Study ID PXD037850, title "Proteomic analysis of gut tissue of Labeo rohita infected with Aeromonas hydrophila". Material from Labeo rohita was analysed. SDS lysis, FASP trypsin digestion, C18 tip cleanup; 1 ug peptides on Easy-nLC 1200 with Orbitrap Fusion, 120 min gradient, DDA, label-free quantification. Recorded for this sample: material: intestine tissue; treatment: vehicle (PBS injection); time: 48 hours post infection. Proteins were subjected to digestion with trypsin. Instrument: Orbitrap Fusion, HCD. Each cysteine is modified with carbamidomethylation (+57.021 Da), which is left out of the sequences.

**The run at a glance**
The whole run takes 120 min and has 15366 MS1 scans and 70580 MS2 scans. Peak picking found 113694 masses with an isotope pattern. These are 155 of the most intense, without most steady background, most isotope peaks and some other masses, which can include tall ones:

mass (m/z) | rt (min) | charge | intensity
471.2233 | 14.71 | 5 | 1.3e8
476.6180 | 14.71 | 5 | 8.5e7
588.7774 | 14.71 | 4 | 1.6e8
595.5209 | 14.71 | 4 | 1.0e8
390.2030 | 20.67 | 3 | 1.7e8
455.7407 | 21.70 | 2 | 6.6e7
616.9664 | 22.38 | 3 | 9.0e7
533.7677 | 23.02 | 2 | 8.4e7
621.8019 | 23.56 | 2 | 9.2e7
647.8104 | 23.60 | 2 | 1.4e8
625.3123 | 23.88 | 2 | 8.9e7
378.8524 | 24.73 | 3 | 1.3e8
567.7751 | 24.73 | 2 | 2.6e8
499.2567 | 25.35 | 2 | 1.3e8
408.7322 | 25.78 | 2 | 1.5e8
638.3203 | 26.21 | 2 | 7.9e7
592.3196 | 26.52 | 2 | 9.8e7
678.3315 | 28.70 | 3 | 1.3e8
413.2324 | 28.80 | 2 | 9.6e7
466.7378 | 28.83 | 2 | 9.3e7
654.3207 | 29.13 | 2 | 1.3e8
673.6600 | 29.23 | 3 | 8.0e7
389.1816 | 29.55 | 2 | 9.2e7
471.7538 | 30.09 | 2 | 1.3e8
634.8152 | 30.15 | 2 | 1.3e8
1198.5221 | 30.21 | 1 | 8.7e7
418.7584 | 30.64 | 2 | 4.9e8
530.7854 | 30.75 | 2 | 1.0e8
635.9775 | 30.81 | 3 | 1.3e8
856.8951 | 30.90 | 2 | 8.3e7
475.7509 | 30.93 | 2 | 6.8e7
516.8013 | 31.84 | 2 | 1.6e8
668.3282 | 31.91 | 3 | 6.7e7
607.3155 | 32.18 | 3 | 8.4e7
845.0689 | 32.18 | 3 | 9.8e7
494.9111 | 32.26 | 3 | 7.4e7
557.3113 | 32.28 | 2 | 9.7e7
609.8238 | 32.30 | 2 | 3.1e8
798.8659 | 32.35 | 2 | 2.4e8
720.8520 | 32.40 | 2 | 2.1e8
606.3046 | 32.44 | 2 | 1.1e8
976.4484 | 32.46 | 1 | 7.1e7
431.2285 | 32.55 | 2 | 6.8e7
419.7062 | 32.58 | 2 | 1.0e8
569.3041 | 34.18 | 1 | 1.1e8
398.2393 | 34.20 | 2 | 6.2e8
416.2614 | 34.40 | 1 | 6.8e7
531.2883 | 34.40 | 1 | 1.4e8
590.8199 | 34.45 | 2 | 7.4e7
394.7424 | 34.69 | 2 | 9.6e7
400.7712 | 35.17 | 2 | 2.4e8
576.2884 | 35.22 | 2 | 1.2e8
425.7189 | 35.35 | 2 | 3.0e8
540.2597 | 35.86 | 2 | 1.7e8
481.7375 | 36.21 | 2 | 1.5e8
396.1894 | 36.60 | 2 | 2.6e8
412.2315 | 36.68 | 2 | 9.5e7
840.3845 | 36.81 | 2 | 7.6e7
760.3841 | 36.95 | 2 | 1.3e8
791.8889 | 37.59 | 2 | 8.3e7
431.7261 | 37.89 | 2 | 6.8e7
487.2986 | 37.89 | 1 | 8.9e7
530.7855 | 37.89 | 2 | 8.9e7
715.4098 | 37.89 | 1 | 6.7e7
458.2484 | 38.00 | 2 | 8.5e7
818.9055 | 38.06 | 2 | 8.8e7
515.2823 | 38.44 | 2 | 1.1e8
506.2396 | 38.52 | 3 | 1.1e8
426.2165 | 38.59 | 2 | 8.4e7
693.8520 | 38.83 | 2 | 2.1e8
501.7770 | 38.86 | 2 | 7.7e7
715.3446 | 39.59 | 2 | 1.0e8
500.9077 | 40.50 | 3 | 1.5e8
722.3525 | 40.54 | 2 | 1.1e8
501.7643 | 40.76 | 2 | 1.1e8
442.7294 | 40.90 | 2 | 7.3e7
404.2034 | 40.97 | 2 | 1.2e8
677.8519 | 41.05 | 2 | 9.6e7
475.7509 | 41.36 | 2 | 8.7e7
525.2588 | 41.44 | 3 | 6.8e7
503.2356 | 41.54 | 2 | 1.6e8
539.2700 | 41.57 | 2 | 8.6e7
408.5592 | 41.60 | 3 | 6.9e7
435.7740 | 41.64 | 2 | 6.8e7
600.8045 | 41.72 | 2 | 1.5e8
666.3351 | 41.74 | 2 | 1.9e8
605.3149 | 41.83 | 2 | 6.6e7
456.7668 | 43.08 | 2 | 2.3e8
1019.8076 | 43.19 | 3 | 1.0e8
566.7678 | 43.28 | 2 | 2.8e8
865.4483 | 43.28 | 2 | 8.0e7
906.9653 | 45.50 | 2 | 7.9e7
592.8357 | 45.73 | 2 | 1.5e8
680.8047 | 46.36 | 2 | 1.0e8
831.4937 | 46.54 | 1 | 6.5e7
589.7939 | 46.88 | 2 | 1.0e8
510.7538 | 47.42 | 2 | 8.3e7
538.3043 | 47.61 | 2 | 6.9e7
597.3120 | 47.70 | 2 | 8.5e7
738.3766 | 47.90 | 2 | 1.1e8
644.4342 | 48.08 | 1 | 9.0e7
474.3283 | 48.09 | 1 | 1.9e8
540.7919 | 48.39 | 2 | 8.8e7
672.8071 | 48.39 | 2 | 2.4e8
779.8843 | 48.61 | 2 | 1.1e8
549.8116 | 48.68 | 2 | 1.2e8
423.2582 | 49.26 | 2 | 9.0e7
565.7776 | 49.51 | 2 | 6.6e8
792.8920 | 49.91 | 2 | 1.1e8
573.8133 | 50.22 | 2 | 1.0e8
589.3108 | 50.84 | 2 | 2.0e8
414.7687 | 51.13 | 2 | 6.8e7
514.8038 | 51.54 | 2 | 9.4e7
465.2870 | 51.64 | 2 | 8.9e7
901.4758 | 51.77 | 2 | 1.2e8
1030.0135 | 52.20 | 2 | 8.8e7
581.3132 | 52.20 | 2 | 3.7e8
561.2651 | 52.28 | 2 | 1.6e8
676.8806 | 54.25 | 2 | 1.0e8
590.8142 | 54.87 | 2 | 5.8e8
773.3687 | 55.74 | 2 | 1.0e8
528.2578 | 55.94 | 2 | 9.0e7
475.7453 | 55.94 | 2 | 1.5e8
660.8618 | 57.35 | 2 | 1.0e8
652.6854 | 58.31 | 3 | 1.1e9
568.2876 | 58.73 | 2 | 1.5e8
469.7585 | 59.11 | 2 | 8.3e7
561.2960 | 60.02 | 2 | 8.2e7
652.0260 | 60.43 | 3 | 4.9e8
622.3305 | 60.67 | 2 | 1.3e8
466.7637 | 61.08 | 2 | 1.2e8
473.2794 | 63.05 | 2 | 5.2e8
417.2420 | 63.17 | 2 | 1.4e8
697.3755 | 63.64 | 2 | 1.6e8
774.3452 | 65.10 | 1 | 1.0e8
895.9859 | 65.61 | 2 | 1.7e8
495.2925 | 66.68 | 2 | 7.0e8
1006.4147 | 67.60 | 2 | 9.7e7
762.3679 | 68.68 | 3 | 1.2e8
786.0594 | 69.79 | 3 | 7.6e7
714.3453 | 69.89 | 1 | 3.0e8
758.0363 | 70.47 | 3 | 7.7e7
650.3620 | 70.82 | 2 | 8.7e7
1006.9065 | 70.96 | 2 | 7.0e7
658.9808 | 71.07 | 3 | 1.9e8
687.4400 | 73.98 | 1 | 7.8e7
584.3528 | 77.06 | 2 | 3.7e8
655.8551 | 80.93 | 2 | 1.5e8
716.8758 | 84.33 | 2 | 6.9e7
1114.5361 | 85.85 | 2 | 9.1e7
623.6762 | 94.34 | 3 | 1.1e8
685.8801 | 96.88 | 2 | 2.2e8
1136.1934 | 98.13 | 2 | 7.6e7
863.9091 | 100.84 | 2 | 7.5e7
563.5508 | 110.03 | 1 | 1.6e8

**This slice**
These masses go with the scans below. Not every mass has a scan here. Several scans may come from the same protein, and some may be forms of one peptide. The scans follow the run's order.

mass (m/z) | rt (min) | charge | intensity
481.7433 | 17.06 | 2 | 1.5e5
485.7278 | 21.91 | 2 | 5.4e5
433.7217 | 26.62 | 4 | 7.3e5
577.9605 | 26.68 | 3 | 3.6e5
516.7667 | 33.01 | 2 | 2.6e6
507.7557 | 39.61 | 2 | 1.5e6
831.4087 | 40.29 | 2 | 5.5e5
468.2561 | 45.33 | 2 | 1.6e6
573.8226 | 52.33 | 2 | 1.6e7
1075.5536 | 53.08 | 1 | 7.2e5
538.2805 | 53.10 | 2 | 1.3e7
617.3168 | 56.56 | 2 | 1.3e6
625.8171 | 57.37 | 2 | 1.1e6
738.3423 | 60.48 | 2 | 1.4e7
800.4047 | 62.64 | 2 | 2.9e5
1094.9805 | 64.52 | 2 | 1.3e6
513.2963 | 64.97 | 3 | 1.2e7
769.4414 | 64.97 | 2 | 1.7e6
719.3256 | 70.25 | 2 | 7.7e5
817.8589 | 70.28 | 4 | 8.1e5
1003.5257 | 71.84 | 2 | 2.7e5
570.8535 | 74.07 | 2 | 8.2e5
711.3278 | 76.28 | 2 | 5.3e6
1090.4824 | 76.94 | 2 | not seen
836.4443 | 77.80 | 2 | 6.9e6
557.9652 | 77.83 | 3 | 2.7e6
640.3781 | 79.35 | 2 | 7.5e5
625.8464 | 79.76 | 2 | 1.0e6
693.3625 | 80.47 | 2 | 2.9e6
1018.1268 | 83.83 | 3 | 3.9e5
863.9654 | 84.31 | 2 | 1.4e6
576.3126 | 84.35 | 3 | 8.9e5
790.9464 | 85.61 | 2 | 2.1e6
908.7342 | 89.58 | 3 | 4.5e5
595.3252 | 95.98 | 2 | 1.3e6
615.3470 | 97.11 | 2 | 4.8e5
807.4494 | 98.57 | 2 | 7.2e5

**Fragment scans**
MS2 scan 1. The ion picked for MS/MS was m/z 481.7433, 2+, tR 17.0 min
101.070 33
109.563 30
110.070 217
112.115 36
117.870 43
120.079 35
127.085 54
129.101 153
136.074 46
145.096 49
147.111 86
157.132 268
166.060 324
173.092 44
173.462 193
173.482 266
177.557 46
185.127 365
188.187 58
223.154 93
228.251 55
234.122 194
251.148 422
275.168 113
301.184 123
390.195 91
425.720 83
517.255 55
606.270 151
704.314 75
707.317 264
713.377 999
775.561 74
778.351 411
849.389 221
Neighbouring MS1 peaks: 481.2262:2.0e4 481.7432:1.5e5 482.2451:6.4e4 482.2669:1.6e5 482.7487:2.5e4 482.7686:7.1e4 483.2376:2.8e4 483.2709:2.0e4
Annotation: 147.11: y1 +K, 275.17: y3 +GA, 390.20: y4 +D, 606.27: y6 +SE, 707.32: y7 +T, 778.35: y8 +A, 849.39: y9 +A, 185.13: b2 +LA, 129.10: y1-H2O, 157.13: a2
ID: LAATSEDGAK
Assignment confidence: confident
From: Sodium/potassium-transporting ATPase subunit alpha-1 (ROHU_028798, A0A498M4D0)

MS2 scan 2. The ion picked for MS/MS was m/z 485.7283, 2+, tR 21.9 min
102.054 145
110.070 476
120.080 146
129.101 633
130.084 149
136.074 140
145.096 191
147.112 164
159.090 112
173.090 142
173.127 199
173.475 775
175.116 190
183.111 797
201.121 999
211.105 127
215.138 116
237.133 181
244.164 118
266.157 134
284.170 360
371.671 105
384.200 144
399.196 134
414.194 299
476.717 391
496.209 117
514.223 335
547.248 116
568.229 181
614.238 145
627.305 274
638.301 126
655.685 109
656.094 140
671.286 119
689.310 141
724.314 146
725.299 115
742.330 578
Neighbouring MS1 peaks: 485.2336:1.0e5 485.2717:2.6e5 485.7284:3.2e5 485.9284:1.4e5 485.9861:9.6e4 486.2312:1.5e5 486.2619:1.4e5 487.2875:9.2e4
Annotation: 147.11: y1 +K, 284.17: y2 +H, 399.20: y3 +D, 514.22: y4 +D, 627.31: y5 +L, 742.33: y6 +D, 371.67: y6^2, 129.10: y1-H2O, 130.08: y1-NH3, 266.16: y2-H2O, 496.21: y4-H2O, 724.31: y6-H2O, 725.30: y6-NH3, 211.11: b2-H2O, 102.05: a1, 201.12: a2, 476.72: p-H2O^2, 110.07: imm(H)
ID: EVDLDDHK
Assignment confidence: confident
From: Sodium/potassium-transporting ATPase subunit alpha-1 (ROHU_028798, A0A498M4D0)

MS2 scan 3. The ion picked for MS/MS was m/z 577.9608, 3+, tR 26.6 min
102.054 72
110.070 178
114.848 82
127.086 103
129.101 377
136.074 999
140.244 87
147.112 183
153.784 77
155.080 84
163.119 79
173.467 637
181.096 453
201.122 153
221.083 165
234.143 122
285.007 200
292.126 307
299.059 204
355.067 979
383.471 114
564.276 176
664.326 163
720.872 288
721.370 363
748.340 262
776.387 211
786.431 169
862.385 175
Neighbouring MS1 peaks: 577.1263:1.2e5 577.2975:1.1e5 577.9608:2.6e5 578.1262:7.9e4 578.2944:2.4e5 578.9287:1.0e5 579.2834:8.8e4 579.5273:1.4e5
Annotation: 147.11: y1 +K, 234.14: y2 +S, 748.34: y7, 862.39: y8 +N, 564.28: y10^2 +HK, 664.33: y12^2 +SI, 720.87: y13^2 +L, 292.13: b2 +YQ, 129.10: y1-H2O, 776.39: y14-NH3^2, 201.12: internal-LS, 102.05: imm(E), 110.07: imm(H), 136.07: imm(Y), 721.37: y13^2 isotope
ID: YQLSIHKNPNSSESK
Assignment confidence: confident
From: Sodium/potassium-transporting ATPase subunit alpha-1 (ROHU_028798, A0A498M4D0)

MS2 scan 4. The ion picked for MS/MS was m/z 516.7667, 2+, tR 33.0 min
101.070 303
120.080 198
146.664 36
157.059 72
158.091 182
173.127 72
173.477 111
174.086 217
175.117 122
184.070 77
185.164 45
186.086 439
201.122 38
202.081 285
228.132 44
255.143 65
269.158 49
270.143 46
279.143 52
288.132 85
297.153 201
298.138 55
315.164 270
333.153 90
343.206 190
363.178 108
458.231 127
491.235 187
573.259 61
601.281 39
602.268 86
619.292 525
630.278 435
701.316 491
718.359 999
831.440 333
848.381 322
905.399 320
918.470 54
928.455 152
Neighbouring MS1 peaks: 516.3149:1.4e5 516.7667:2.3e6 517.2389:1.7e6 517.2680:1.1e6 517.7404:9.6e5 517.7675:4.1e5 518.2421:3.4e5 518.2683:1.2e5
Annotation: 175.12: y1 +R, 363.18: y3 +GM, 491.24: y4 +Q, 619.29: y5 +Q, 718.36: y6 +V, 831.44: y7 +I, 918.47: y8 +S, 202.08: b2 +NS, 315.16: b3 +I, 158.09: y1-NH3, 602.27: y5-NH3, 184.07: b2-H2O, 297.15: b3-H2O, 298.14: b3-NH3, 174.09: a2, 173.13: internal-SI-CO, 186.09: internal-QG, 201.12: internal-SI, 228.13: internal-VQ, 101.07: imm(Q)
ID: NSIVQQGMR
Assignment confidence: confident
From: Sodium/potassium-transporting ATPase subunit alpha-1 (ROHU_028798, A0A498M4D0)

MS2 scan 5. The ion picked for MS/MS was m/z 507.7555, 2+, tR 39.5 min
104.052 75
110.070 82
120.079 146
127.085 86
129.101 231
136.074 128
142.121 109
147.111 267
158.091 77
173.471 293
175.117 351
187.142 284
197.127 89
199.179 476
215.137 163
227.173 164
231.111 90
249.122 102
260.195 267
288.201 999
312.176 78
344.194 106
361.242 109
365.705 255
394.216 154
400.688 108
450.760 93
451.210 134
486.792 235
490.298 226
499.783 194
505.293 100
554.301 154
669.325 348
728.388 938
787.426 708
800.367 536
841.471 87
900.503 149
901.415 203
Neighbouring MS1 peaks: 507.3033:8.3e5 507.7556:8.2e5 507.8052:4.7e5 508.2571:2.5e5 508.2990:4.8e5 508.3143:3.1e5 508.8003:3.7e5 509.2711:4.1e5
Annotation: 175.12: y1 +R, 312.18: y2 +H, 554.30: y4 +EL, 669.33: y5 +D, 800.37: y6 +M, 400.69: y6^2, 901.42: y7 +T, 451.21: y7^2, 215.14: b2 +LT, 158.09: y1-NH3, 197.13: b2-H2O, 187.14: a2, 104.05: imm(M), 110.07: imm(H)
ID: LTMDELHR
Assignment confidence: confident
From: Sodium/potassium-transporting ATPase subunit alpha-1 (ROHU_028798, A0A498M4D0)
Probable co-eluting peptide: ILGPQGSTIK/2 at m/z 507.30, with 147.11: y1, 227.17: b2, 260.20: y2, 361.24: y3, 505.29: y5, 787.43: y8, 900.50: y9

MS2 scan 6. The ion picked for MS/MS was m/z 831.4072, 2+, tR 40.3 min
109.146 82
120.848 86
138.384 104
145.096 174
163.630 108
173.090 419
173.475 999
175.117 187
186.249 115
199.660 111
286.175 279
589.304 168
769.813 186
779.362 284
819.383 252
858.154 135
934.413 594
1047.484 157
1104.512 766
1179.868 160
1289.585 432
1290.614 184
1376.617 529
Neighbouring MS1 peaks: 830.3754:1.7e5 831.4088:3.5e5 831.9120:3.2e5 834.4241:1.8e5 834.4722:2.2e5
Annotation: 175.12: y1 +R, 589.30: y5, 819.38: y7 +TE, 934.41: y8 +D, 1047.48: y9 +L, 1104.51: y10 +G, 1289.59: y12 +GQ, 1376.62: y13 +S, 173.09: b2 +TA, 286.18: b3 +I, 145.10: a2
ID: TAISGQGLDTETQGQR
Assignment confidence: confident
From: Ankyrin-3-like isoform X5 (ROHU_005226, A0A498NCQ5)

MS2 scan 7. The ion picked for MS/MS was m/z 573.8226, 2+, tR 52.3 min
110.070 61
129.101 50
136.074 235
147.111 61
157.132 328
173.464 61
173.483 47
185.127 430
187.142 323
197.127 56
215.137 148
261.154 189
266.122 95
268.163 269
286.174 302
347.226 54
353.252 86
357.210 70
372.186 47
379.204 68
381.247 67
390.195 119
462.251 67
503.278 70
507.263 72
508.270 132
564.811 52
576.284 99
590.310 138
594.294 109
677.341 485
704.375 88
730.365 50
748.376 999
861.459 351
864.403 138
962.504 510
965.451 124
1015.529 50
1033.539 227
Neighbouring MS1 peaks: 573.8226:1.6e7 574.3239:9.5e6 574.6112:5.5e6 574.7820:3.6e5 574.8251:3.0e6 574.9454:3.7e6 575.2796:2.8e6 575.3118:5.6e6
Annotation: 147.11: y1 +K, 261.15: y3 +GG, 390.20: y4 +E, 503.28: y5 +L, 590.31: y6 +S, 677.34: y7 +S, 748.38: y8 +A, 861.46: y9 +L, 962.50: y10 +T, 1033.54: y11 +A, 185.13: b2 +IA, 286.17: b3 +T, 129.10: y1-H2O, 372.19: y4-H2O, 730.37: y8-H2O, 1015.53: y11-H2O, 508.27: y11-H2O^2, 268.16: b3-H2O, 381.25: b4-H2O, 157.13: a2, 564.81: p-H2O^2, 187.14: internal-TL-CO, 197.13: internal-TL-H2O, 215.14: internal-TL, 357.21: internal-ATLA
ID: IATLASSLEGGK
Assignment confidence: confident
From: Sodium/potassium-transporting ATPase subunit alpha-1 (ROHU_028798, A0A498M4D0)
Probable co-eluting peptide: HQIQSYTCEIDSLK/3 at m/z 574.61, with 266.12: b2, 347.23: y3, 379.20: b3, 462.25: y4, 507.26: b4, 594.29: b5, 704.38: y6, 864.40: y7, 965.45: y8

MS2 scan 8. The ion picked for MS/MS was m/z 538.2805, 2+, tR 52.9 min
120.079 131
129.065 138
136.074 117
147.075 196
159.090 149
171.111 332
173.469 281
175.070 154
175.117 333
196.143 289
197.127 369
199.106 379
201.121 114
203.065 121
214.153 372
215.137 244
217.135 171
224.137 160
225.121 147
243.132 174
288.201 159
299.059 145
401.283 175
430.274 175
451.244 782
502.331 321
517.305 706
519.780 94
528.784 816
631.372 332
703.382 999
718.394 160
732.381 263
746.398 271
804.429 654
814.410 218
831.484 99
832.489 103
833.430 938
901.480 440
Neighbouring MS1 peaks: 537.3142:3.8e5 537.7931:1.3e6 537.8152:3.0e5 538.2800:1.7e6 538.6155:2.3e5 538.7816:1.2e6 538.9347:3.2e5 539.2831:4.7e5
Annotation: 175.12: y1 +R, 430.27: y4 +ALA, 517.31: y5 +S, 703.38: y6 +W, 804.43: y7 +T, 901.48: y8 +P, 451.24: y8^2, 175.07: b2 +SS, 147.08: a2, 159.09: imm(W)
ID: SSPTWSALAR
Assignment confidence: confident
From: Sodium/potassium-transporting ATPase subunit alpha-1 (ROHU_028798, A0A498M4D0)

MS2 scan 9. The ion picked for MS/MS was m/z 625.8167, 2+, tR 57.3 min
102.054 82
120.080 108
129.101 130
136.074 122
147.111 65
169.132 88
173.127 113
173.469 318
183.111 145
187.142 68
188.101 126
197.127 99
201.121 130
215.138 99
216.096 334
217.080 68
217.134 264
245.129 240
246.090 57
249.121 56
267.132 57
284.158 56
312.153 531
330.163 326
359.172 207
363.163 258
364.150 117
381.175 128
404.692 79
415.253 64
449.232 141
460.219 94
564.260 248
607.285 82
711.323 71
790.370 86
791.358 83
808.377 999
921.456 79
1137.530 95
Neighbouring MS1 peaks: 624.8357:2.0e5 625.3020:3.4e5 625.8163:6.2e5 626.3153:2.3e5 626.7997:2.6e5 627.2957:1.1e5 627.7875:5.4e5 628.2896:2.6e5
Annotation: 147.11: y1 +K, 449.23: y4 +STN, 564.26: y5 +N[+0.9840], 711.32: y6 +F, 808.38: y7 +P, 404.69: y7^2, 921.46: y8 +I, 1137.53: y10 +SE, 201.12: b2 +IS, 330.16: b3 +E, 129.10: y1-H2O, 790.37: y7-H2O, 791.36: y7-NH3, 183.11: b2-H2O, 312.15: b3-H2O, 173.13: a2, 188.10: internal-TN-CO, 216.10: internal-TN, 217.08: internal-SE, 102.05: imm(E), 120.08: imm(F)
ID: ISEIPFN[+0.9840]STNK
Assignment confidence: fairly confident
From: Sodium/potassium-transporting ATPase subunit alpha-1 (ROHU_028798, A0A498M4D0)

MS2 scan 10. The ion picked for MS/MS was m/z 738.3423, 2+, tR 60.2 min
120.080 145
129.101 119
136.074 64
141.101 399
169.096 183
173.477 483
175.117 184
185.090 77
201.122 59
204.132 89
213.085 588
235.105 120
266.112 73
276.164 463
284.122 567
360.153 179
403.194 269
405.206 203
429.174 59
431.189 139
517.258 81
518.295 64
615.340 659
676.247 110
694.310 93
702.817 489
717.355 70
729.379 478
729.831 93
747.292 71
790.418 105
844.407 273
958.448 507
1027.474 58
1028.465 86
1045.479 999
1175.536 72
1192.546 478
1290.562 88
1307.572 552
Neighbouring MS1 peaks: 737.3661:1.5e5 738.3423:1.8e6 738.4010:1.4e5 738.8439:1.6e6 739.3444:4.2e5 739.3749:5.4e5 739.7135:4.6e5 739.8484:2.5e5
Annotation: 175.12: y1 +R, 276.16: y2 +T, 405.21: y3 +E, 615.34: y5 +PL, 729.38: y6 +N, 844.41: y7 +D, 958.45: y8 +N, 1045.48: y9 +S, 1192.55: y10 +F, 1307.57: y11 +D, 702.82: y12^2 +P, 169.10: b2 +AP, 284.12: b3 +D, 431.19: b4 +F, 747.29: b7 +SND, 1027.47: y9-H2O, 694.31: y12-NH3^2, 266.11: b3-H2O, 141.10: a2, 403.19: a4, 185.09: internal-PD-CO, 213.09: internal-PD, 235.11: internal-FS, 360.15: internal-PDF, 676.25: internal-PDFSND, 120.08: imm(F)
ID: APDFSNDNPLETR
Assignment confidence: confident
From: Sodium/potassium-transporting ATPase subunit alpha-1 (ROHU_028798, A0A498M4D0)

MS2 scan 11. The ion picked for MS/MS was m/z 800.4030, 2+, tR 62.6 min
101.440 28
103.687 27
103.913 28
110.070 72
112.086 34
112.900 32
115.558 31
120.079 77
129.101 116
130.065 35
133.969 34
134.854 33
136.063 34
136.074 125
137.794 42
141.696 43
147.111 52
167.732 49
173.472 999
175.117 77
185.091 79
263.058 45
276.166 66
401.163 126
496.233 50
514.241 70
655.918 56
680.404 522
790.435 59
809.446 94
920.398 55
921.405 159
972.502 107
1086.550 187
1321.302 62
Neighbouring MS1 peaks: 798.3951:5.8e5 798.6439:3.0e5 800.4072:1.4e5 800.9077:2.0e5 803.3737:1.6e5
Annotation: 175.12: y1 +R, 680.40: y6, 809.45: y7 +E, 972.50: y8 +Y, 1086.55: y9 +N, 185.09: b2 +SP, 401.16: b4 +SE, 514.24: b5 +L, 920.40: b8 +NYE, 496.23: b5-H2O, 112.09: imm(R-NH3), 136.07: imm(Y)
ID: SPSELNYEPPTPLR
Assignment confidence: confident
From: Ankyrin-3-like isoform X5 (ROHU_005226, A0A498NCQ5)

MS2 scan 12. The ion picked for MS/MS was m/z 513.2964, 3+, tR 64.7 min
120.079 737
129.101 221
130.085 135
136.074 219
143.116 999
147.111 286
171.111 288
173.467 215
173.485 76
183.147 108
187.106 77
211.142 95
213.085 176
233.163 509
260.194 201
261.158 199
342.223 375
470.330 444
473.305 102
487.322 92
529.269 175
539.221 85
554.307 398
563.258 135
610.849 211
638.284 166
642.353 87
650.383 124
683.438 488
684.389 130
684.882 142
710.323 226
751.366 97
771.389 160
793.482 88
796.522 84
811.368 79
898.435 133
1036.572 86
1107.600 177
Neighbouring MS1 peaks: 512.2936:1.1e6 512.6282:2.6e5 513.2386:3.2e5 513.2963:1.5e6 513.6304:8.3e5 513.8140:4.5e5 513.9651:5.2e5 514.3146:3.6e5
Annotation: 147.11: y1 +K, 260.19: y2 +L, 470.33: y4 +PI, 793.48: y7 +SHV, 1036.57: y9 +DQ, 1107.60: y10 +A, 554.31: y10^2, 610.85: y11^2 +L, 171.11: b2 +AV, 129.10: y1-H2O, 130.09: y1-NH3, 143.12: a2, 183.15: internal-PI-CO, 211.14: internal-PI, 233.16: internal-FL-CO, 261.16: internal-FL, 120.08: imm(F)
ID: AVFLADQSHVPILK
Assignment confidence: confident
From: Sodium/potassium-transporting ATPase subunit alpha-1 (ROHU_028798, A0A498M4D0)
Probable co-eluting peptide: LRDSGIELYAIGVK/3 at m/z 511.96, with 487.32: y5, 529.27: b5, 642.35: b6, 650.38: y6, 771.39: b7

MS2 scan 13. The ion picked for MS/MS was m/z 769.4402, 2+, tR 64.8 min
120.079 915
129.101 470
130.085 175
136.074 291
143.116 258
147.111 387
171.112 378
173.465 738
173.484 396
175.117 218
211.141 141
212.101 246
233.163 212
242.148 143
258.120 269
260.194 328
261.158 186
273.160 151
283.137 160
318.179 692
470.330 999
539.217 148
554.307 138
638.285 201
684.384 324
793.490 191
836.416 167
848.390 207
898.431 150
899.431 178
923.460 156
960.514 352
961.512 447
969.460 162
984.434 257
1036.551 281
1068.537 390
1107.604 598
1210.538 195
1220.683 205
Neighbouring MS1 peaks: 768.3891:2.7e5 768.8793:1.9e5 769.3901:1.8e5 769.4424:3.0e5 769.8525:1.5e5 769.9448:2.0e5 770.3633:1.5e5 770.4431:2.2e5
The same neutral mass as scan 12, at another charge and at about the same time. The peaks in common include scan 12's b2, y1, y2, y4, y7, y10 and y10^2.
Annotation: 147.11: y1 +K, 260.19: y2 +L, 470.33: y4 +PI, 793.49: y7 +SHV, 1107.60: y10 +ADQ, 554.31: y10^2, 1220.68: y11 +L, 684.38: y12^2 +F, 171.11: b2 +AV, 318.18: b3 +F, 969.46: b9, 1068.54: b10 +V, 129.10: y1-H2O, 130.09: y1-NH3, 143.12: a2, 211.14: internal-PI, 233.16: internal-FL-CO, 261.16: internal-FL, 120.08: imm(F)
ID: AVFLADQSHVPILK
Assignment confidence: confident
From: Sodium/potassium-transporting ATPase subunit alpha-1 (ROHU_028798, A0A498M4D0)

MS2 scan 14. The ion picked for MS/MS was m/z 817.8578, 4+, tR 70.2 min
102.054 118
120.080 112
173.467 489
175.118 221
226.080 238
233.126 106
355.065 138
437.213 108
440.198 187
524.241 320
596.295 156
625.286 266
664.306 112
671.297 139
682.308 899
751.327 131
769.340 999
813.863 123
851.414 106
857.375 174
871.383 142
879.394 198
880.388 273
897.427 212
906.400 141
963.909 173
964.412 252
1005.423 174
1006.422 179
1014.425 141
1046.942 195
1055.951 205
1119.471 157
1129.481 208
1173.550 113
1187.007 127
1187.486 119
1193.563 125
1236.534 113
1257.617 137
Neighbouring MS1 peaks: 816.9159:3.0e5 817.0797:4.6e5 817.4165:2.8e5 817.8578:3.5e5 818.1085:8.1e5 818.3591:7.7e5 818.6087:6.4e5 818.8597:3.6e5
Annotation: 175.12: y1 +R, 437.21: y3 +FD, 524.24: y4 +S, 625.29: y5 +T, 682.31: y6 +G, 769.34: y7 +S, 671.30: b6, 857.38: b7 +W, 1119.47: b9 +FD, 906.40: b15^2, 963.91: b16^2 +D, 1014.43: b17^2 +T, 1129.48: b19^2 +TE, 664.31: y6-H2O, 751.33: y7-H2O, 879.39: y8-H2O, 880.39: y8-NH3, 440.20: y8-H2O^2, 1005.42: b17-H2O^2, 1055.95: b18-H2O^2, 102.05: imm(E), 120.08: imm(F), 964.41: b16^2 isotope
ID: MTVAHMWFDNQIHEADTTENQSGTSFDR
Assignment confidence: fairly confident
From: Sodium/potassium-transporting ATPase subunit alpha-1 (ROHU_028798, A0A498M4D0)

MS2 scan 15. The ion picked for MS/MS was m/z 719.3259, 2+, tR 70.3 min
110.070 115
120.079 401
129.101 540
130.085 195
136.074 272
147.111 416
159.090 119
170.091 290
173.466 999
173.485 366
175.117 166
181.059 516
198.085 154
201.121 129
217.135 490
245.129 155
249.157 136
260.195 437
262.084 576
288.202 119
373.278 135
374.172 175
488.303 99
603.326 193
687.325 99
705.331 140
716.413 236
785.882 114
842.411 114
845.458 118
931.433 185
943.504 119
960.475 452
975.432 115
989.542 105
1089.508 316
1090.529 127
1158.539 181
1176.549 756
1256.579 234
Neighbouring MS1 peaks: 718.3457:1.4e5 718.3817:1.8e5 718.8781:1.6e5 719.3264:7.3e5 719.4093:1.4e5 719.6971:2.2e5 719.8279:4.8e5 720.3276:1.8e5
Annotation: 147.11: y1 +K, 260.20: y2 +L, 373.28: y3 +I, 488.30: y4 +D, 603.33: y5 +D, 716.41: y6 +L, 845.46: y7 +E, 960.48: y8 +D, 1089.51: y9 +E, 1176.55: y10 +S, 262.08: b2 +NM[+15.9949], 129.10: y1-H2O, 130.09: y1-NH3, 1158.54: y10-H2O, 198.09: b2-CH4SO
ID: NM[+15.9949]SEDELDDILK
Assignment confidence: confident
From: Sodium/potassium-transporting ATPase subunit alpha-1 (ROHU_028798, A0A498M4D0)

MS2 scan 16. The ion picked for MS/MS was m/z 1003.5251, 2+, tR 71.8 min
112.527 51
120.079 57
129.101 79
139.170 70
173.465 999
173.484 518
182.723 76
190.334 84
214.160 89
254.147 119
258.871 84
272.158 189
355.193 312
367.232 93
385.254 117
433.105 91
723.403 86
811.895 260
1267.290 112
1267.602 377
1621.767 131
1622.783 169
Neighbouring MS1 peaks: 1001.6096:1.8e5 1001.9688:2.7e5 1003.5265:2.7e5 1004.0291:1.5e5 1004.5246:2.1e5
Annotation: no ion series assigned
ID: no confident match

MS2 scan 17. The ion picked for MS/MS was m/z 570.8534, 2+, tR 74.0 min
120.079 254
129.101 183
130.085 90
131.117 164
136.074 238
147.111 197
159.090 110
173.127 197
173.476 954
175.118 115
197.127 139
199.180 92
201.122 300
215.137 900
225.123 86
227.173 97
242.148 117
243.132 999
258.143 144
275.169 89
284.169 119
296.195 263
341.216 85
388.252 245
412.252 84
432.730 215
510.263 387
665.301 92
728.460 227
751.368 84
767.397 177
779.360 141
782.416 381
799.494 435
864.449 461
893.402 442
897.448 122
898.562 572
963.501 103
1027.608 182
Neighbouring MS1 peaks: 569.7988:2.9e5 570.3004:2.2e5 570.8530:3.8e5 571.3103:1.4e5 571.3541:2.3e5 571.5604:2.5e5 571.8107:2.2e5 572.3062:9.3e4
Annotation: 147.11: y1 +K, 275.17: y2 +Q, 388.25: y3 +L, 728.46: y6 +NLL, 799.49: y7 +A, 898.56: y8 +V, 1027.61: y9 +E, 243.13: b2 +IE, 129.10: y1-H2O, 130.09: y1-NH3, 258.14: y2-NH3, 225.12: b2-H2O, 215.14: a2, 199.18: internal-LL-CO, 227.17: internal-LL, 242.15: internal-LQ, 341.22: internal-NLL, 412.25: internal-ANLL
ID: IEVANLLLQK
Assignment confidence: fairly confident
Not ruled out: LEVANLLLQK [doubtful]
From: Ankyrin-3-like isoform X5 (ROHU_005226, A0A498NCQ5)

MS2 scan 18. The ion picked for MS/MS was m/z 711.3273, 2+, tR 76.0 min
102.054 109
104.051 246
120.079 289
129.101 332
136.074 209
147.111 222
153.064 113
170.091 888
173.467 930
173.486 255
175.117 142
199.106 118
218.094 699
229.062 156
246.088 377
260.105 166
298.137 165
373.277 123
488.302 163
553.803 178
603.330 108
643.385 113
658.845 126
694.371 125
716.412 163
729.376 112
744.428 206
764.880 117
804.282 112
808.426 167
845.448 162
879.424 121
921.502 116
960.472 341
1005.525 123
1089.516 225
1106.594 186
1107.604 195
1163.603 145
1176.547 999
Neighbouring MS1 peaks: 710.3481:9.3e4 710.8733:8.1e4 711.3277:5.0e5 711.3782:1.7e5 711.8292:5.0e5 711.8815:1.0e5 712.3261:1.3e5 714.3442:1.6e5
Compared with scan 15, this peptide measures about 16.00 Da lighter. Recurring here: scan 15's y3, y4, y5, y6, y7, y8, y9 and y10. Shifted by that mass: scan 15's b2 to 246.09.
Annotation: 147.11: y1 +K, 373.28: y3 +IL, 488.30: y4 +D, 603.33: y5 +D, 716.41: y6 +L, 845.45: y7 +E, 960.47: y8 +D, 1089.52: y9 +E, 1176.55: y10 +S, 246.09: b2 +NM, 129.10: y1-H2O, 229.06: b2-NH3, 218.09: a2, 102.05: imm(E), 104.05: imm(M)
ID: NMSEDELDDILK
Assignment confidence: confident
From: Sodium/potassium-transporting ATPase subunit alpha-1 (ROHU_028798, A0A498M4D0)

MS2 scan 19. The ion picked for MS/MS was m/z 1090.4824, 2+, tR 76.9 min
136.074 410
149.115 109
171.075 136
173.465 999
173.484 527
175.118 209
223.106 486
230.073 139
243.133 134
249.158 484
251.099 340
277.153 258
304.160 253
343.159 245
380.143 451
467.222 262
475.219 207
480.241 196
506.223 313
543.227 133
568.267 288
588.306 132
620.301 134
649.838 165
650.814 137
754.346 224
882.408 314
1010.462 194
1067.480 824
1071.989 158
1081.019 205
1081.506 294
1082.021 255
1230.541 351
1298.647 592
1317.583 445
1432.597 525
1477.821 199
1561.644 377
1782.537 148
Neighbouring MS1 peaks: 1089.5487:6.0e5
Annotation: 175.12: y1 +R, 304.16: y2 +E, 467.22: y3 +Y, 568.27: y4 +T, 754.35: y5 +W, 882.41: y6 +Q, 1010.46: y7 +Q, 1067.48: y8 +G, 1230.54: y9 +Y, 1317.58: y10 +S, 1432.60: y11 +D, 1561.64: y12 +E, 277.15: b2 +YL, 506.22: b4 +ND, 249.16: a2, 223.11: internal-SY-CO, 243.13: internal-LE, 251.10: internal-SY, 343.16: internal-LND, 136.07: imm(Y)
ID: YLNDLEDSYGQQWTYER
Assignment confidence: confident
From: Sodium/potassium-transporting ATPase subunit alpha-1 (ROHU_028798, A0A498M4D0)

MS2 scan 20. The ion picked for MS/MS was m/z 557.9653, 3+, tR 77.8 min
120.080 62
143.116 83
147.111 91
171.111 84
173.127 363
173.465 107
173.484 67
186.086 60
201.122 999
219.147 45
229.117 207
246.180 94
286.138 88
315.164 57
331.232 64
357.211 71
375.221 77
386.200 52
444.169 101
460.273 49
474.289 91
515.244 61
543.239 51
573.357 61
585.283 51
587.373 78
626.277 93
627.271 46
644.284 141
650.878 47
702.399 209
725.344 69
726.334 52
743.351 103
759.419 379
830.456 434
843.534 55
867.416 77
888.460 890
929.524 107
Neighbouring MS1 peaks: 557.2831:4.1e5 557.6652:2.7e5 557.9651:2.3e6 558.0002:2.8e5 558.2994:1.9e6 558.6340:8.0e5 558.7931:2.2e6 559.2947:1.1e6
Annotation: 147.11: y1 +K, 246.18: y2 +V, 375.22: y3 +E, 474.29: y4 +V, 587.37: y5 +L, 702.40: y6 +D, 759.42: y7 +G, 830.46: y8 +A, 929.52: y9 +V, 201.12: b2 +SI, 315.16: b3 +N, 386.20: b4 +A, 515.24: b5 +E, 644.28: b6 +E, 743.35: b7 +V, 357.21: y3-H2O, 626.28: b6-H2O, 725.34: b7-H2O, 173.13: a2, 143.12: internal-VA-CO, 171.11: internal-VA, 186.09: internal-NA, 229.12: internal-EV, 286.14: internal-GDL, 444.17: internal-NAEE
ID: SINAEEVVAGDLVEVK
Assignment confidence: confident
From: Sodium/potassium-transporting ATPase subunit alpha-1 (ROHU_028798, A0A498M4D0)

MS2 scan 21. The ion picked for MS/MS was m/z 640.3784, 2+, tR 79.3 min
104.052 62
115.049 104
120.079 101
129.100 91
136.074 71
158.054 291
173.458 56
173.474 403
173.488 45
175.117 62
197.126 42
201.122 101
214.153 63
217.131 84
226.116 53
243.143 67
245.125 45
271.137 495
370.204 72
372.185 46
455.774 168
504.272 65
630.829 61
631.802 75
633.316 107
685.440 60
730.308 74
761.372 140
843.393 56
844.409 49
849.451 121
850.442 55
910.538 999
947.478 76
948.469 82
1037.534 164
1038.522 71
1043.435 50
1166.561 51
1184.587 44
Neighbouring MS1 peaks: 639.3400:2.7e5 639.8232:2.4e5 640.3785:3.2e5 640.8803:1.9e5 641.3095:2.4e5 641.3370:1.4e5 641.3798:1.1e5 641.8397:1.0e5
Annotation: 175.12: y1 +R, 910.54: y8, 455.77: y8^2, 158.05: b1 +[+43.0058]-N, 271.14: b2 +L, 370.20: b3 +V, 243.14: a2, 197.13: internal-VP, 226.12: internal-PQ
ID: [+43.0058]-NLVPQQALVVR
Assignment confidence: fairly confident
From: Sodium/potassium-transporting ATPase subunit alpha-1 (ROHU_028798, A0A498M4D0)

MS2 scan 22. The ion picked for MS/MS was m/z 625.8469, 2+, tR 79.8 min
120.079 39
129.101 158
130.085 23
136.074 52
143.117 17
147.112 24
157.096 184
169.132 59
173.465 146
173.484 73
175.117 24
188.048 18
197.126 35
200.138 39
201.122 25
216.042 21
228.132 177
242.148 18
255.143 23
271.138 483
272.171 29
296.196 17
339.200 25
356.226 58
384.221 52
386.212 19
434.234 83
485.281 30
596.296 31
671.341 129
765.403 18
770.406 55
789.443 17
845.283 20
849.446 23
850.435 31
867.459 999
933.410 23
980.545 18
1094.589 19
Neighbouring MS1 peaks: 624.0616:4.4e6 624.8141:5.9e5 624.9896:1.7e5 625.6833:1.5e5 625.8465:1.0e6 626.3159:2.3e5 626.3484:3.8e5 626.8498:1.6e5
Annotation: 175.12: y1 +R, 272.17: y2 +P, 386.21: y3 +N, 485.28: y4 +V, 671.34: y6 +GE, 770.41: y7 +V, 867.46: y8 +P, 434.23: y8^2, 980.55: y9 +I, 1094.59: y10 +N, 157.10: b1 +[+43.0058]-L, 271.14: b2 +N, 384.22: b3 +I, 255.14: y2-NH3, 849.45: y8-H2O, 850.44: y8-NH3, 129.10: a1, 356.23: a3, 169.13: internal-PV-CO, 197.13: internal-PV, 200.14: internal-NI-CO, 228.13: internal-NI, 596.30: internal-PVGEVN
ID: [+43.0058]-LNIPVGEVNPR
Assignment confidence: fairly confident
From: Sodium/potassium-transporting ATPase subunit alpha-1 (ROHU_028798, A0A498M4D0)

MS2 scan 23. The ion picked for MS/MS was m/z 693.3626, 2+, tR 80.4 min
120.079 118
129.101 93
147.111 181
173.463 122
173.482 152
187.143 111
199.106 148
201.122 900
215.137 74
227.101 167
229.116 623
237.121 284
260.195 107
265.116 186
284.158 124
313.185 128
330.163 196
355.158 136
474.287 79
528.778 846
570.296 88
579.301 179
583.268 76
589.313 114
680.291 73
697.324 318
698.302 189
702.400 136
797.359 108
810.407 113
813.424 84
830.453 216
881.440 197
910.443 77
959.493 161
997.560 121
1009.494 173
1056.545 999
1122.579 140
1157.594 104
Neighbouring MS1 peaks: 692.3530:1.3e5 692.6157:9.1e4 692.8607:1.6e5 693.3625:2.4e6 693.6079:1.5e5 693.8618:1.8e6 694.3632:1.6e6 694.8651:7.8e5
Annotation: 147.11: y1 +K, 260.20: y2 +L, 474.29: y4 +DV, 589.31: y5 +D, 702.40: y6 +L, 830.45: y7 +Q, 959.49: y8 +E, 1056.55: y9 +P, 528.78: y9^2, 1157.59: y10 +T, 579.30: y10^2, 229.12: b2 +DL, 330.16: b3 +T, 129.10: y1-H2O, 813.42: y7-NH3, 570.30: y10-H2O^2, 201.12: a2, 187.14: internal-LT-CO, 199.11: internal-TP, 215.14: internal-LT, 227.10: internal-PE, 355.16: internal-PEQ, 583.27: internal-PEQLD
ID: DLTPEQLDDVLK
Assignment confidence: confident
From: Sodium/potassium-transporting ATPase subunit alpha-1 (ROHU_028798, A0A498M4D0)
Probable co-eluting peptide: TYLQALPYFDR/2 at m/z 693.86, with 265.12: b2, 697.32: y5, 810.41: y6, 881.44: y7, 1009.49: y8, 1122.58: y9

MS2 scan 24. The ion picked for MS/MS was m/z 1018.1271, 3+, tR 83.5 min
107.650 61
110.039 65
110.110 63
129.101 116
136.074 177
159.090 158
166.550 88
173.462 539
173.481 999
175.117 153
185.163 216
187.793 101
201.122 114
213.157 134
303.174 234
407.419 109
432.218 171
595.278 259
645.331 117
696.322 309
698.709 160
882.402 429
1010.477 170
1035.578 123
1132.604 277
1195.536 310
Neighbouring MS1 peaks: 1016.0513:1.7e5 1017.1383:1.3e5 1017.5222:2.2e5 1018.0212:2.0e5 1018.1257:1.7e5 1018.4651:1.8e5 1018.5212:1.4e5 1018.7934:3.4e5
Annotation: 175.12: y1 +R, 303.17: y2 +Q, 432.22: y3 +E, 595.28: y4 +Y, 696.32: y5 +T, 882.40: y6 +W, 1195.54: y9 +GQQ, 213.16: b2 +VL, 185.16: a2, 136.07: imm(Y), 159.09: imm(W)
ID: VLWDDKYTNDLEDSYGQQWTYEQR
Assignment confidence: fairly confident
From: Sodium/potassium-transporting ATPase subunit alpha-1 (ROHU_028798, A0A498M4D0)

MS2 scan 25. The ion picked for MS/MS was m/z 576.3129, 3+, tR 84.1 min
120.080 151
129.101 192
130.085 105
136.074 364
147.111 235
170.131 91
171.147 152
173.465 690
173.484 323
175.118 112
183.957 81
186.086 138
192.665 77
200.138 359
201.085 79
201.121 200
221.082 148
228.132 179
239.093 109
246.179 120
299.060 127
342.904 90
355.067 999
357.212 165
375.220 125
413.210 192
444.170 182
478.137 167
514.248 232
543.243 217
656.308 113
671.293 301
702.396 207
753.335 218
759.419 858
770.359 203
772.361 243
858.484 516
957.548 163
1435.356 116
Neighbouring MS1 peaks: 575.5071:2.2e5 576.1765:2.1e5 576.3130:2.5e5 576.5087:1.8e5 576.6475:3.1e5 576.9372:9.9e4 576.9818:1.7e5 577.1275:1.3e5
Annotation: 147.11: y1 +K, 246.18: y2 +V, 375.22: y3 +E, 702.40: y6 +DLV, 759.42: y7 +G, 858.48: y8 +V, 957.55: y9 +V, 228.13: b2 +NI, 413.21: b4 +NA, 671.29: b6 +EE, 770.36: b7 +V, 129.10: y1-H2O, 130.09: y1-NH3, 357.21: y3-H2O, 753.34: b7-NH3, 200.14: a2, 186.09: internal-NA, 201.09: internal-AE, 444.17: internal-NAEE
ID: NINAEEVVVGDLVEVK
Assignment confidence: confident
From: Sodium/potassium-transporting ATPase subunit alpha-1 (ROHU_028798, A0A498M4D0)

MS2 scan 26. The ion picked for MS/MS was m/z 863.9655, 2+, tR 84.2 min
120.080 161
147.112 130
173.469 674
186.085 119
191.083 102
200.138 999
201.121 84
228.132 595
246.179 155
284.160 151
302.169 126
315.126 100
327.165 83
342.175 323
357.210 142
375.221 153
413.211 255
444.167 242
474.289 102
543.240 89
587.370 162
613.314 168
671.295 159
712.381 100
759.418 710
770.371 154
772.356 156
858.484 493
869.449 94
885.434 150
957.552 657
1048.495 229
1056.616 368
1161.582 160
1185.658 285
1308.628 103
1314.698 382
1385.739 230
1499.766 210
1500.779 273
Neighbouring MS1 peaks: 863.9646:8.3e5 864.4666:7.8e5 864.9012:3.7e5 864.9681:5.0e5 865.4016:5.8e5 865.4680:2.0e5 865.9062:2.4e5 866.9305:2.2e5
The same neutral mass as scan 25, in a different charge state and at about the same time. The peaks in common include scan 25's b6, b7, y1, y2, y3, y7, y8 and y9.
Annotation: 147.11: y1 +K, 246.18: y2 +V, 375.22: y3 +E, 474.29: y4 +V, 587.37: y5 +L, 759.42: y7 +GD, 858.48: y8 +V, 957.55: y9 +V, 1056.62: y10 +V, 1185.66: y11 +E, 1314.70: y12 +E, 1385.74: y13 +A, 1499.77: y14 +N, 228.13: b2 +NI, 342.18: b3 +N, 413.21: b4 +A, 671.30: b6 +EE, 770.37: b7 +V, 357.21: y3-H2O, 200.14: a2, 186.09: internal-NA, 315.13: internal-NAE, 444.17: internal-NAEE, 1500.78: y14 isotope
ID: NINAEEVVVGDLVEVK
Assignment confidence: confident
From: Sodium/potassium-transporting ATPase subunit alpha-1 (ROHU_028798, A0A498M4D0)
Probable co-eluting peptide: SMDSFIYLGQNYYK/2 at m/z 864.90, with 772.36: y6, 885.43: y7, 1048.50: y8, 1161.58: y9

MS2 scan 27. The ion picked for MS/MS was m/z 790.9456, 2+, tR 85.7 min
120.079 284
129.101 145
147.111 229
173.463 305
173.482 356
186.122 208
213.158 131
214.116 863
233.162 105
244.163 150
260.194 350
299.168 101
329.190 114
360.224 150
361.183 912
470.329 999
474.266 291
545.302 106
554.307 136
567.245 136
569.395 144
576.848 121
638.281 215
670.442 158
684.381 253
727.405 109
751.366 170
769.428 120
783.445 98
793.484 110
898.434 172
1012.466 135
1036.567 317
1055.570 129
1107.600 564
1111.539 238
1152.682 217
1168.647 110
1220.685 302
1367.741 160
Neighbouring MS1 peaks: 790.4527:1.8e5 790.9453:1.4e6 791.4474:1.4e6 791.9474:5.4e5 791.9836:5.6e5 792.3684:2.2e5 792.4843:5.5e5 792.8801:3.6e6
Compared with scan 12, this peptide measures about 43.01 Da heavier. Recurring here: scan 12's y1, y2, y4, y7, y9, y10 and y10^2. Shifted by that mass: that scan's b2 to 214.12.
Annotation: 147.11: y1 +K, 260.19: y2 +L, 470.33: y4 +PI, 569.40: y5 +V, 793.48: y7 +SH, 1036.57: y9 +DQ, 1107.60: y10 +A, 554.31: y10^2, 1220.69: y11 +L, 1367.74: y12 +F, 684.38: y12^2, 214.12: b2 +[+43.0058]-AV, 361.18: b3 +F, 474.27: b4 +L, 545.30: b5 +A, 1012.47: b9, 1111.54: b10 +V, 129.10: y1-H2O, 186.12: a2, 360.22: internal-VFL, 120.08: imm(F)
ID: [+43.0058]-AVFLADQSHVPILK
Assignment confidence: fairly confident
From: Sodium/potassium-transporting ATPase subunit alpha-1 (ROHU_028798, A0A498M4D0)

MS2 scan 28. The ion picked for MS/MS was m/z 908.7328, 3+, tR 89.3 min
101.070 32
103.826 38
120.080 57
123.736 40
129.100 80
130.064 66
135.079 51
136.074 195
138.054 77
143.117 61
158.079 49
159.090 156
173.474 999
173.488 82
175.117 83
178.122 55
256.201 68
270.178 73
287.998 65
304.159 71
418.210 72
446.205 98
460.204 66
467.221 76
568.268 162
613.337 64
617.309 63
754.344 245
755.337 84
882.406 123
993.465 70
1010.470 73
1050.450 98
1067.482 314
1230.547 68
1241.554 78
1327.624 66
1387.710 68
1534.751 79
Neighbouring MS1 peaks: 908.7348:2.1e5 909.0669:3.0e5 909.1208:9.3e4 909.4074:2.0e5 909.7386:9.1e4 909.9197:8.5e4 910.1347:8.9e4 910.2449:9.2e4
Compared with scan 19, the neutral mass is about 544.23 Da heavier. The peaks in common include that scan's y2, y3, y4, y5, y6, y7, y8 and y9. Moved by the same mass: scan 19's b4 to 1050.45 (b8 here).
Annotation: 175.12: y1 +R, 304.16: y2 +E, 467.22: y3 +Y, 568.27: y4 +T, 754.34: y5 +W, 882.41: y6 +Q, 1010.47: y7 +Q, 1067.48: y8 +G, 1230.55: y9 +Y, 1050.45: b8, 101.07: imm(Q), 136.07: imm(Y), 159.09: imm(W)
ID: WDDKYLNDLEDSYGQQWTYER
Assignment confidence: confident
From: Sodium/potassium-transporting ATPase subunit alpha-1 (ROHU_028798, A0A498M4D0)

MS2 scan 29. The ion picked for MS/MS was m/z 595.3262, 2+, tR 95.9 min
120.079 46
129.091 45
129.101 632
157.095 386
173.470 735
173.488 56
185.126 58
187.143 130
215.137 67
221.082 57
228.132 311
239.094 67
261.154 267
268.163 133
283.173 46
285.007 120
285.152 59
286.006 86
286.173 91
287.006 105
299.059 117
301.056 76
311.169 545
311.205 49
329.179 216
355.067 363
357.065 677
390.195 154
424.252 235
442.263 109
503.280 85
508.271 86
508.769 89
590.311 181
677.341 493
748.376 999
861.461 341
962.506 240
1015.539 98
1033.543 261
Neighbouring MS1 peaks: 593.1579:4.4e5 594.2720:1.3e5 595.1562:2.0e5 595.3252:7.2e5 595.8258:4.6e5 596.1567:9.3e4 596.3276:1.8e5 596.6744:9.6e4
Compared with scan 7, the neutral mass is about 43.01 Da heavier. Recurring here: scan 7's y4, y5, y6, y7, y8, y9, y10 and y11. Shifted by that mass: that scan's b2 to 228.13, b3 to 329.18.
Annotation: 261.15: y3 +GGK, 390.20: y4 +E, 503.28: y5 +L, 590.31: y6 +S, 677.34: y7 +S, 748.38: y8 +A, 861.46: y9 +L, 962.51: y10 +T, 1033.54: y11 +A, 157.10: b1 +[+43.0058]-I, 228.13: b2 +A, 329.18: b3 +T, 442.26: b4 +L, 1015.54: y11-H2O, 508.27: y11-H2O^2, 311.17: b3-H2O, 424.25: b4-H2O, 129.10: a1, 185.13: internal-LA, 187.14: internal-TL-CO, 215.14: internal-TL, 268.16: internal-ATL-H2O, 286.17: internal-ATL, 508.77: y11-H2O^2 isotope
ID: [+43.0058]-IATLASSLEGGK
Assignment confidence: fairly confident
From: Sodium/potassium-transporting ATPase subunit alpha-1 (ROHU_028798, A0A498M4D0)

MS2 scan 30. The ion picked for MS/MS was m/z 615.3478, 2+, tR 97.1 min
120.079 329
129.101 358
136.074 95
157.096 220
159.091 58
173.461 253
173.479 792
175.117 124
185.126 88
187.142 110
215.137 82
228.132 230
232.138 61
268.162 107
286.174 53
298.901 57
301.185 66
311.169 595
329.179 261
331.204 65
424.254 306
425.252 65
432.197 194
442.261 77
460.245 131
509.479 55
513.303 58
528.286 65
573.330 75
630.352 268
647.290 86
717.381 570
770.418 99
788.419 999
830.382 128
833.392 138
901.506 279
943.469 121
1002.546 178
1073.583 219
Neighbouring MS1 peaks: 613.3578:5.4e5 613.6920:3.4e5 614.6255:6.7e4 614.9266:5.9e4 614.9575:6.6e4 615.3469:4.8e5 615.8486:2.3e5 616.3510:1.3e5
Annotation: 175.12: y1 +R, 232.14: y2 +G, 331.20: y3 +V, 460.25: y4 +E, 573.33: y5 +L, 630.35: y6 +G, 717.38: y7 +S, 788.42: y8 +A, 901.51: y9 +L, 1002.55: y10 +T, 1073.58: y11 +A, 157.10: b1 +[+43.0058]-I, 228.13: b2 +A, 329.18: b3 +T, 442.26: b4 +L, 513.30: b5 +A, 528.29: y11-H2O^2, 311.17: b3-H2O, 424.25: b4-H2O, 129.10: a1, 301.19: a3, 185.13: internal-LA, 187.14: internal-TL-CO, 215.14: internal-TL, 268.16: internal-ATL-H2O, 286.17: internal-ATL
ID: [+43.0058]-IATLASGLEVGR
Assignment confidence: fairly confident
From: Sodium/potassium-transporting ATPase subunit alpha-1 (ROHU_028798, A0A498M4D0)

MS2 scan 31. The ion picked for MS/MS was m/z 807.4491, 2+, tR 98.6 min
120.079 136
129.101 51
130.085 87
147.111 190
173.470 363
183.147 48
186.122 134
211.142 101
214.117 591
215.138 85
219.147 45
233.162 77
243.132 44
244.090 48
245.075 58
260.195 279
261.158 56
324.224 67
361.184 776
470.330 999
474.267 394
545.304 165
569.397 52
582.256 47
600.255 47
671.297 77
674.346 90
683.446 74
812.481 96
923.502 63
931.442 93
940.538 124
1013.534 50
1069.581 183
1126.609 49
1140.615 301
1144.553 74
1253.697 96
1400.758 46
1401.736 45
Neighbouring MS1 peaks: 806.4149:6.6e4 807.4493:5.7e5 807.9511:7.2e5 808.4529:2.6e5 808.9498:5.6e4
Annotation: 147.11: y1 +K, 260.20: y2 +L, 470.33: y4 +PI, 569.40: y5 +V, 812.48: y7 +EN, 940.54: y8 +Q, 1069.58: y9 +E, 1140.62: y10 +A, 1253.70: y11 +L, 1400.76: y12 +F, 214.12: b2 +[+43.0058]-AV, 361.18: b3 +F, 474.27: b4 +L, 545.30: b5 +A, 674.35: b6 +E, 931.44: b8 +QE, 1144.55: b10 +NV, 129.10: y1-H2O, 130.09: y1-NH3, 186.12: a2, 183.15: internal-PI-CO, 211.14: internal-PI, 233.16: internal-FL-CO, 244.09: internal-EN, 261.16: internal-FL, 324.22: internal-PIL, 120.08: imm(F)
ID: [+43.0058]-AVFLAEQENVPILK
Assignment confidence: fairly confident
From: Sodium/potassium-transporting ATPase subunit alpha-1 (ROHU_028798, A0A498M4D0)

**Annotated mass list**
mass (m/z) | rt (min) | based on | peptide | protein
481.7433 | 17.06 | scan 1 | LAATSEDGAK | Sodium/potassium-transporting ATPase subunit alpha-1 (A0A498M4D0)
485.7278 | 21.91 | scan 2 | EVDLDDHK | Sodium/potassium-transporting ATPase subunit alpha-1 (A0A498M4D0)
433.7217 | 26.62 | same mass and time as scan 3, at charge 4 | YQLSIHKNPNSSESK | Sodium/potassium-transporting ATPase subunit alpha-1 (A0A498M4D0)
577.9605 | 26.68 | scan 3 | YQLSIHKNPNSSESK | Sodium/potassium-transporting ATPase subunit alpha-1 (A0A498M4D0)
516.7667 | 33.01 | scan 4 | NSIVQQGMR | Sodium/potassium-transporting ATPase subunit alpha-1 (A0A498M4D0)
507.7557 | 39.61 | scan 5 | LTMDELHR | Sodium/potassium-transporting ATPase subunit alpha-1 (A0A498M4D0)
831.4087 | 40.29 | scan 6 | TAISGQGLDTETQGQR | Ankyrin-3-like isoform X5 (A0A498NCQ5)
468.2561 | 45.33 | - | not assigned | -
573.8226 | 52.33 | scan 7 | IATLASSLEGGK | Sodium/potassium-transporting ATPase subunit alpha-1 (A0A498M4D0)
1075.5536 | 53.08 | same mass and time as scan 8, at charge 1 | SSPTWSALAR | Sodium/potassium-transporting ATPase subunit alpha-1 (A0A498M4D0)
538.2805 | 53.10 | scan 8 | SSPTWSALAR | Sodium/potassium-transporting ATPase subunit alpha-1 (A0A498M4D0)
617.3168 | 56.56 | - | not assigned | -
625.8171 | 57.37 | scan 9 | ISEIPFN[+0.9840]STNK | Sodium/potassium-transporting ATPase subunit alpha-1 (A0A498M4D0)
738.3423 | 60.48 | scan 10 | APDFSNDNPLETR | Sodium/potassium-transporting ATPase subunit alpha-1 (A0A498M4D0)
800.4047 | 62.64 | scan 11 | SPSELNYEPPTPLR | Ankyrin-3-like isoform X5 (A0A498NCQ5)
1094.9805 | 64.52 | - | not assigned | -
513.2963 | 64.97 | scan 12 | AVFLADQSHVPILK | Sodium/potassium-transporting ATPase subunit alpha-1 (A0A498M4D0)
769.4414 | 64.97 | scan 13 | AVFLADQSHVPILK | Sodium/potassium-transporting ATPase subunit alpha-1 (A0A498M4D0)
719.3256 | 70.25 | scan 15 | NM[+15.9949]SEDELDDILK | Sodium/potassium-transporting ATPase subunit alpha-1 (A0A498M4D0)
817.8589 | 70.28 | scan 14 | MTVAHMWFDNQIHEADTTENQSGTSFDR | Sodium/potassium-transporting ATPase subunit alpha-1 (A0A498M4D0)
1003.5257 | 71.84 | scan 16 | not assigned | -
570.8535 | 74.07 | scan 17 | IEVANLLLQK | Ankyrin-3-like isoform X5 (A0A498NCQ5)
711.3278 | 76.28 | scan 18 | NMSEDELDDILK | Sodium/potassium-transporting ATPase subunit alpha-1 (A0A498M4D0)
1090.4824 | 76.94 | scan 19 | YLNDLEDSYGQQWTYER | Sodium/potassium-transporting ATPase subunit alpha-1 (A0A498M4D0)
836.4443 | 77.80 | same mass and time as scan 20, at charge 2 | SINAEEVVAGDLVEVK | Sodium/potassium-transporting ATPase subunit alpha-1 (A0A498M4D0)
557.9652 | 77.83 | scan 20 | SINAEEVVAGDLVEVK | Sodium/potassium-transporting ATPase subunit alpha-1 (A0A498M4D0)
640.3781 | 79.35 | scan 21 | [+43.0058]-NLVPQQALVVR | Sodium/potassium-transporting ATPase subunit alpha-1 (A0A498M4D0)
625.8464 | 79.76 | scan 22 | [+43.0058]-LNIPVGEVNPR | Sodium/potassium-transporting ATPase subunit alpha-1 (A0A498M4D0)
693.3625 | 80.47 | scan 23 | DLTPEQLDDVLK | Sodium/potassium-transporting ATPase subunit alpha-1 (A0A498M4D0)
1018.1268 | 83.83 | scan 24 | VLWDDKYTNDLEDSYGQQWTYEQR | Sodium/potassium-transporting ATPase subunit alpha-1 (A0A498M4D0)
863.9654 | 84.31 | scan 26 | NINAEEVVVGDLVEVK | Sodium/potassium-transporting ATPase subunit alpha-1 (A0A498M4D0)
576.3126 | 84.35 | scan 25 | NINAEEVVVGDLVEVK | Sodium/potassium-transporting ATPase subunit alpha-1 (A0A498M4D0)
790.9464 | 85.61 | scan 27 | [+43.0058]-AVFLADQSHVPILK | Sodium/potassium-transporting ATPase subunit alpha-1 (A0A498M4D0)
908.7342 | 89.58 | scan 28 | WDDKYLNDLEDSYGQQWTYER | Sodium/potassium-transporting ATPase subunit alpha-1 (A0A498M4D0)
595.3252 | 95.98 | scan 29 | [+43.0058]-IATLASSLEGGK | Sodium/potassium-transporting ATPase subunit alpha-1 (A0A498M4D0)
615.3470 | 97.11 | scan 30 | [+43.0058]-IATLASGLEVGR | Sodium/potassium-transporting ATPase subunit alpha-1 (A0A498M4D0)
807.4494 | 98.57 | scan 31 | [+43.0058]-AVFLAEQENVPILK | Sodium/potassium-transporting ATPase subunit alpha-1 (A0A498M4D0)

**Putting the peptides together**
- Scans 1, 2, 3, 4, 5, 7, 8, 9, 10, 12, 13, 14, 15, 18, 19, 20, 21, 22, 23, 24, 25, 26, 27, 28, 29, 30 and 31: 22 peptides of Sodium/potassium-transporting ATPase subunit alpha-1 (ROHU_028798, A0A498M4D0). These scans cover residues 12-21, 39-54, 164-174, 180-195, 229-241, 271-282, 387-424, 432-445, 478-503, 649-659, 673-684, 891-911, 943-951, 1214-1229, 1305-1316, 1466-1479, 1708-1719 and 1924-1947 of its 2060 residues.
- Scans 6, 11 and 17: 3 peptides of Ankyrin-3-like isoform X5 (ROHU_005226, A0A498NCQ5). These scans cover residues 560-569, 2815-2828 and 3011-3026 of its 3178 residues.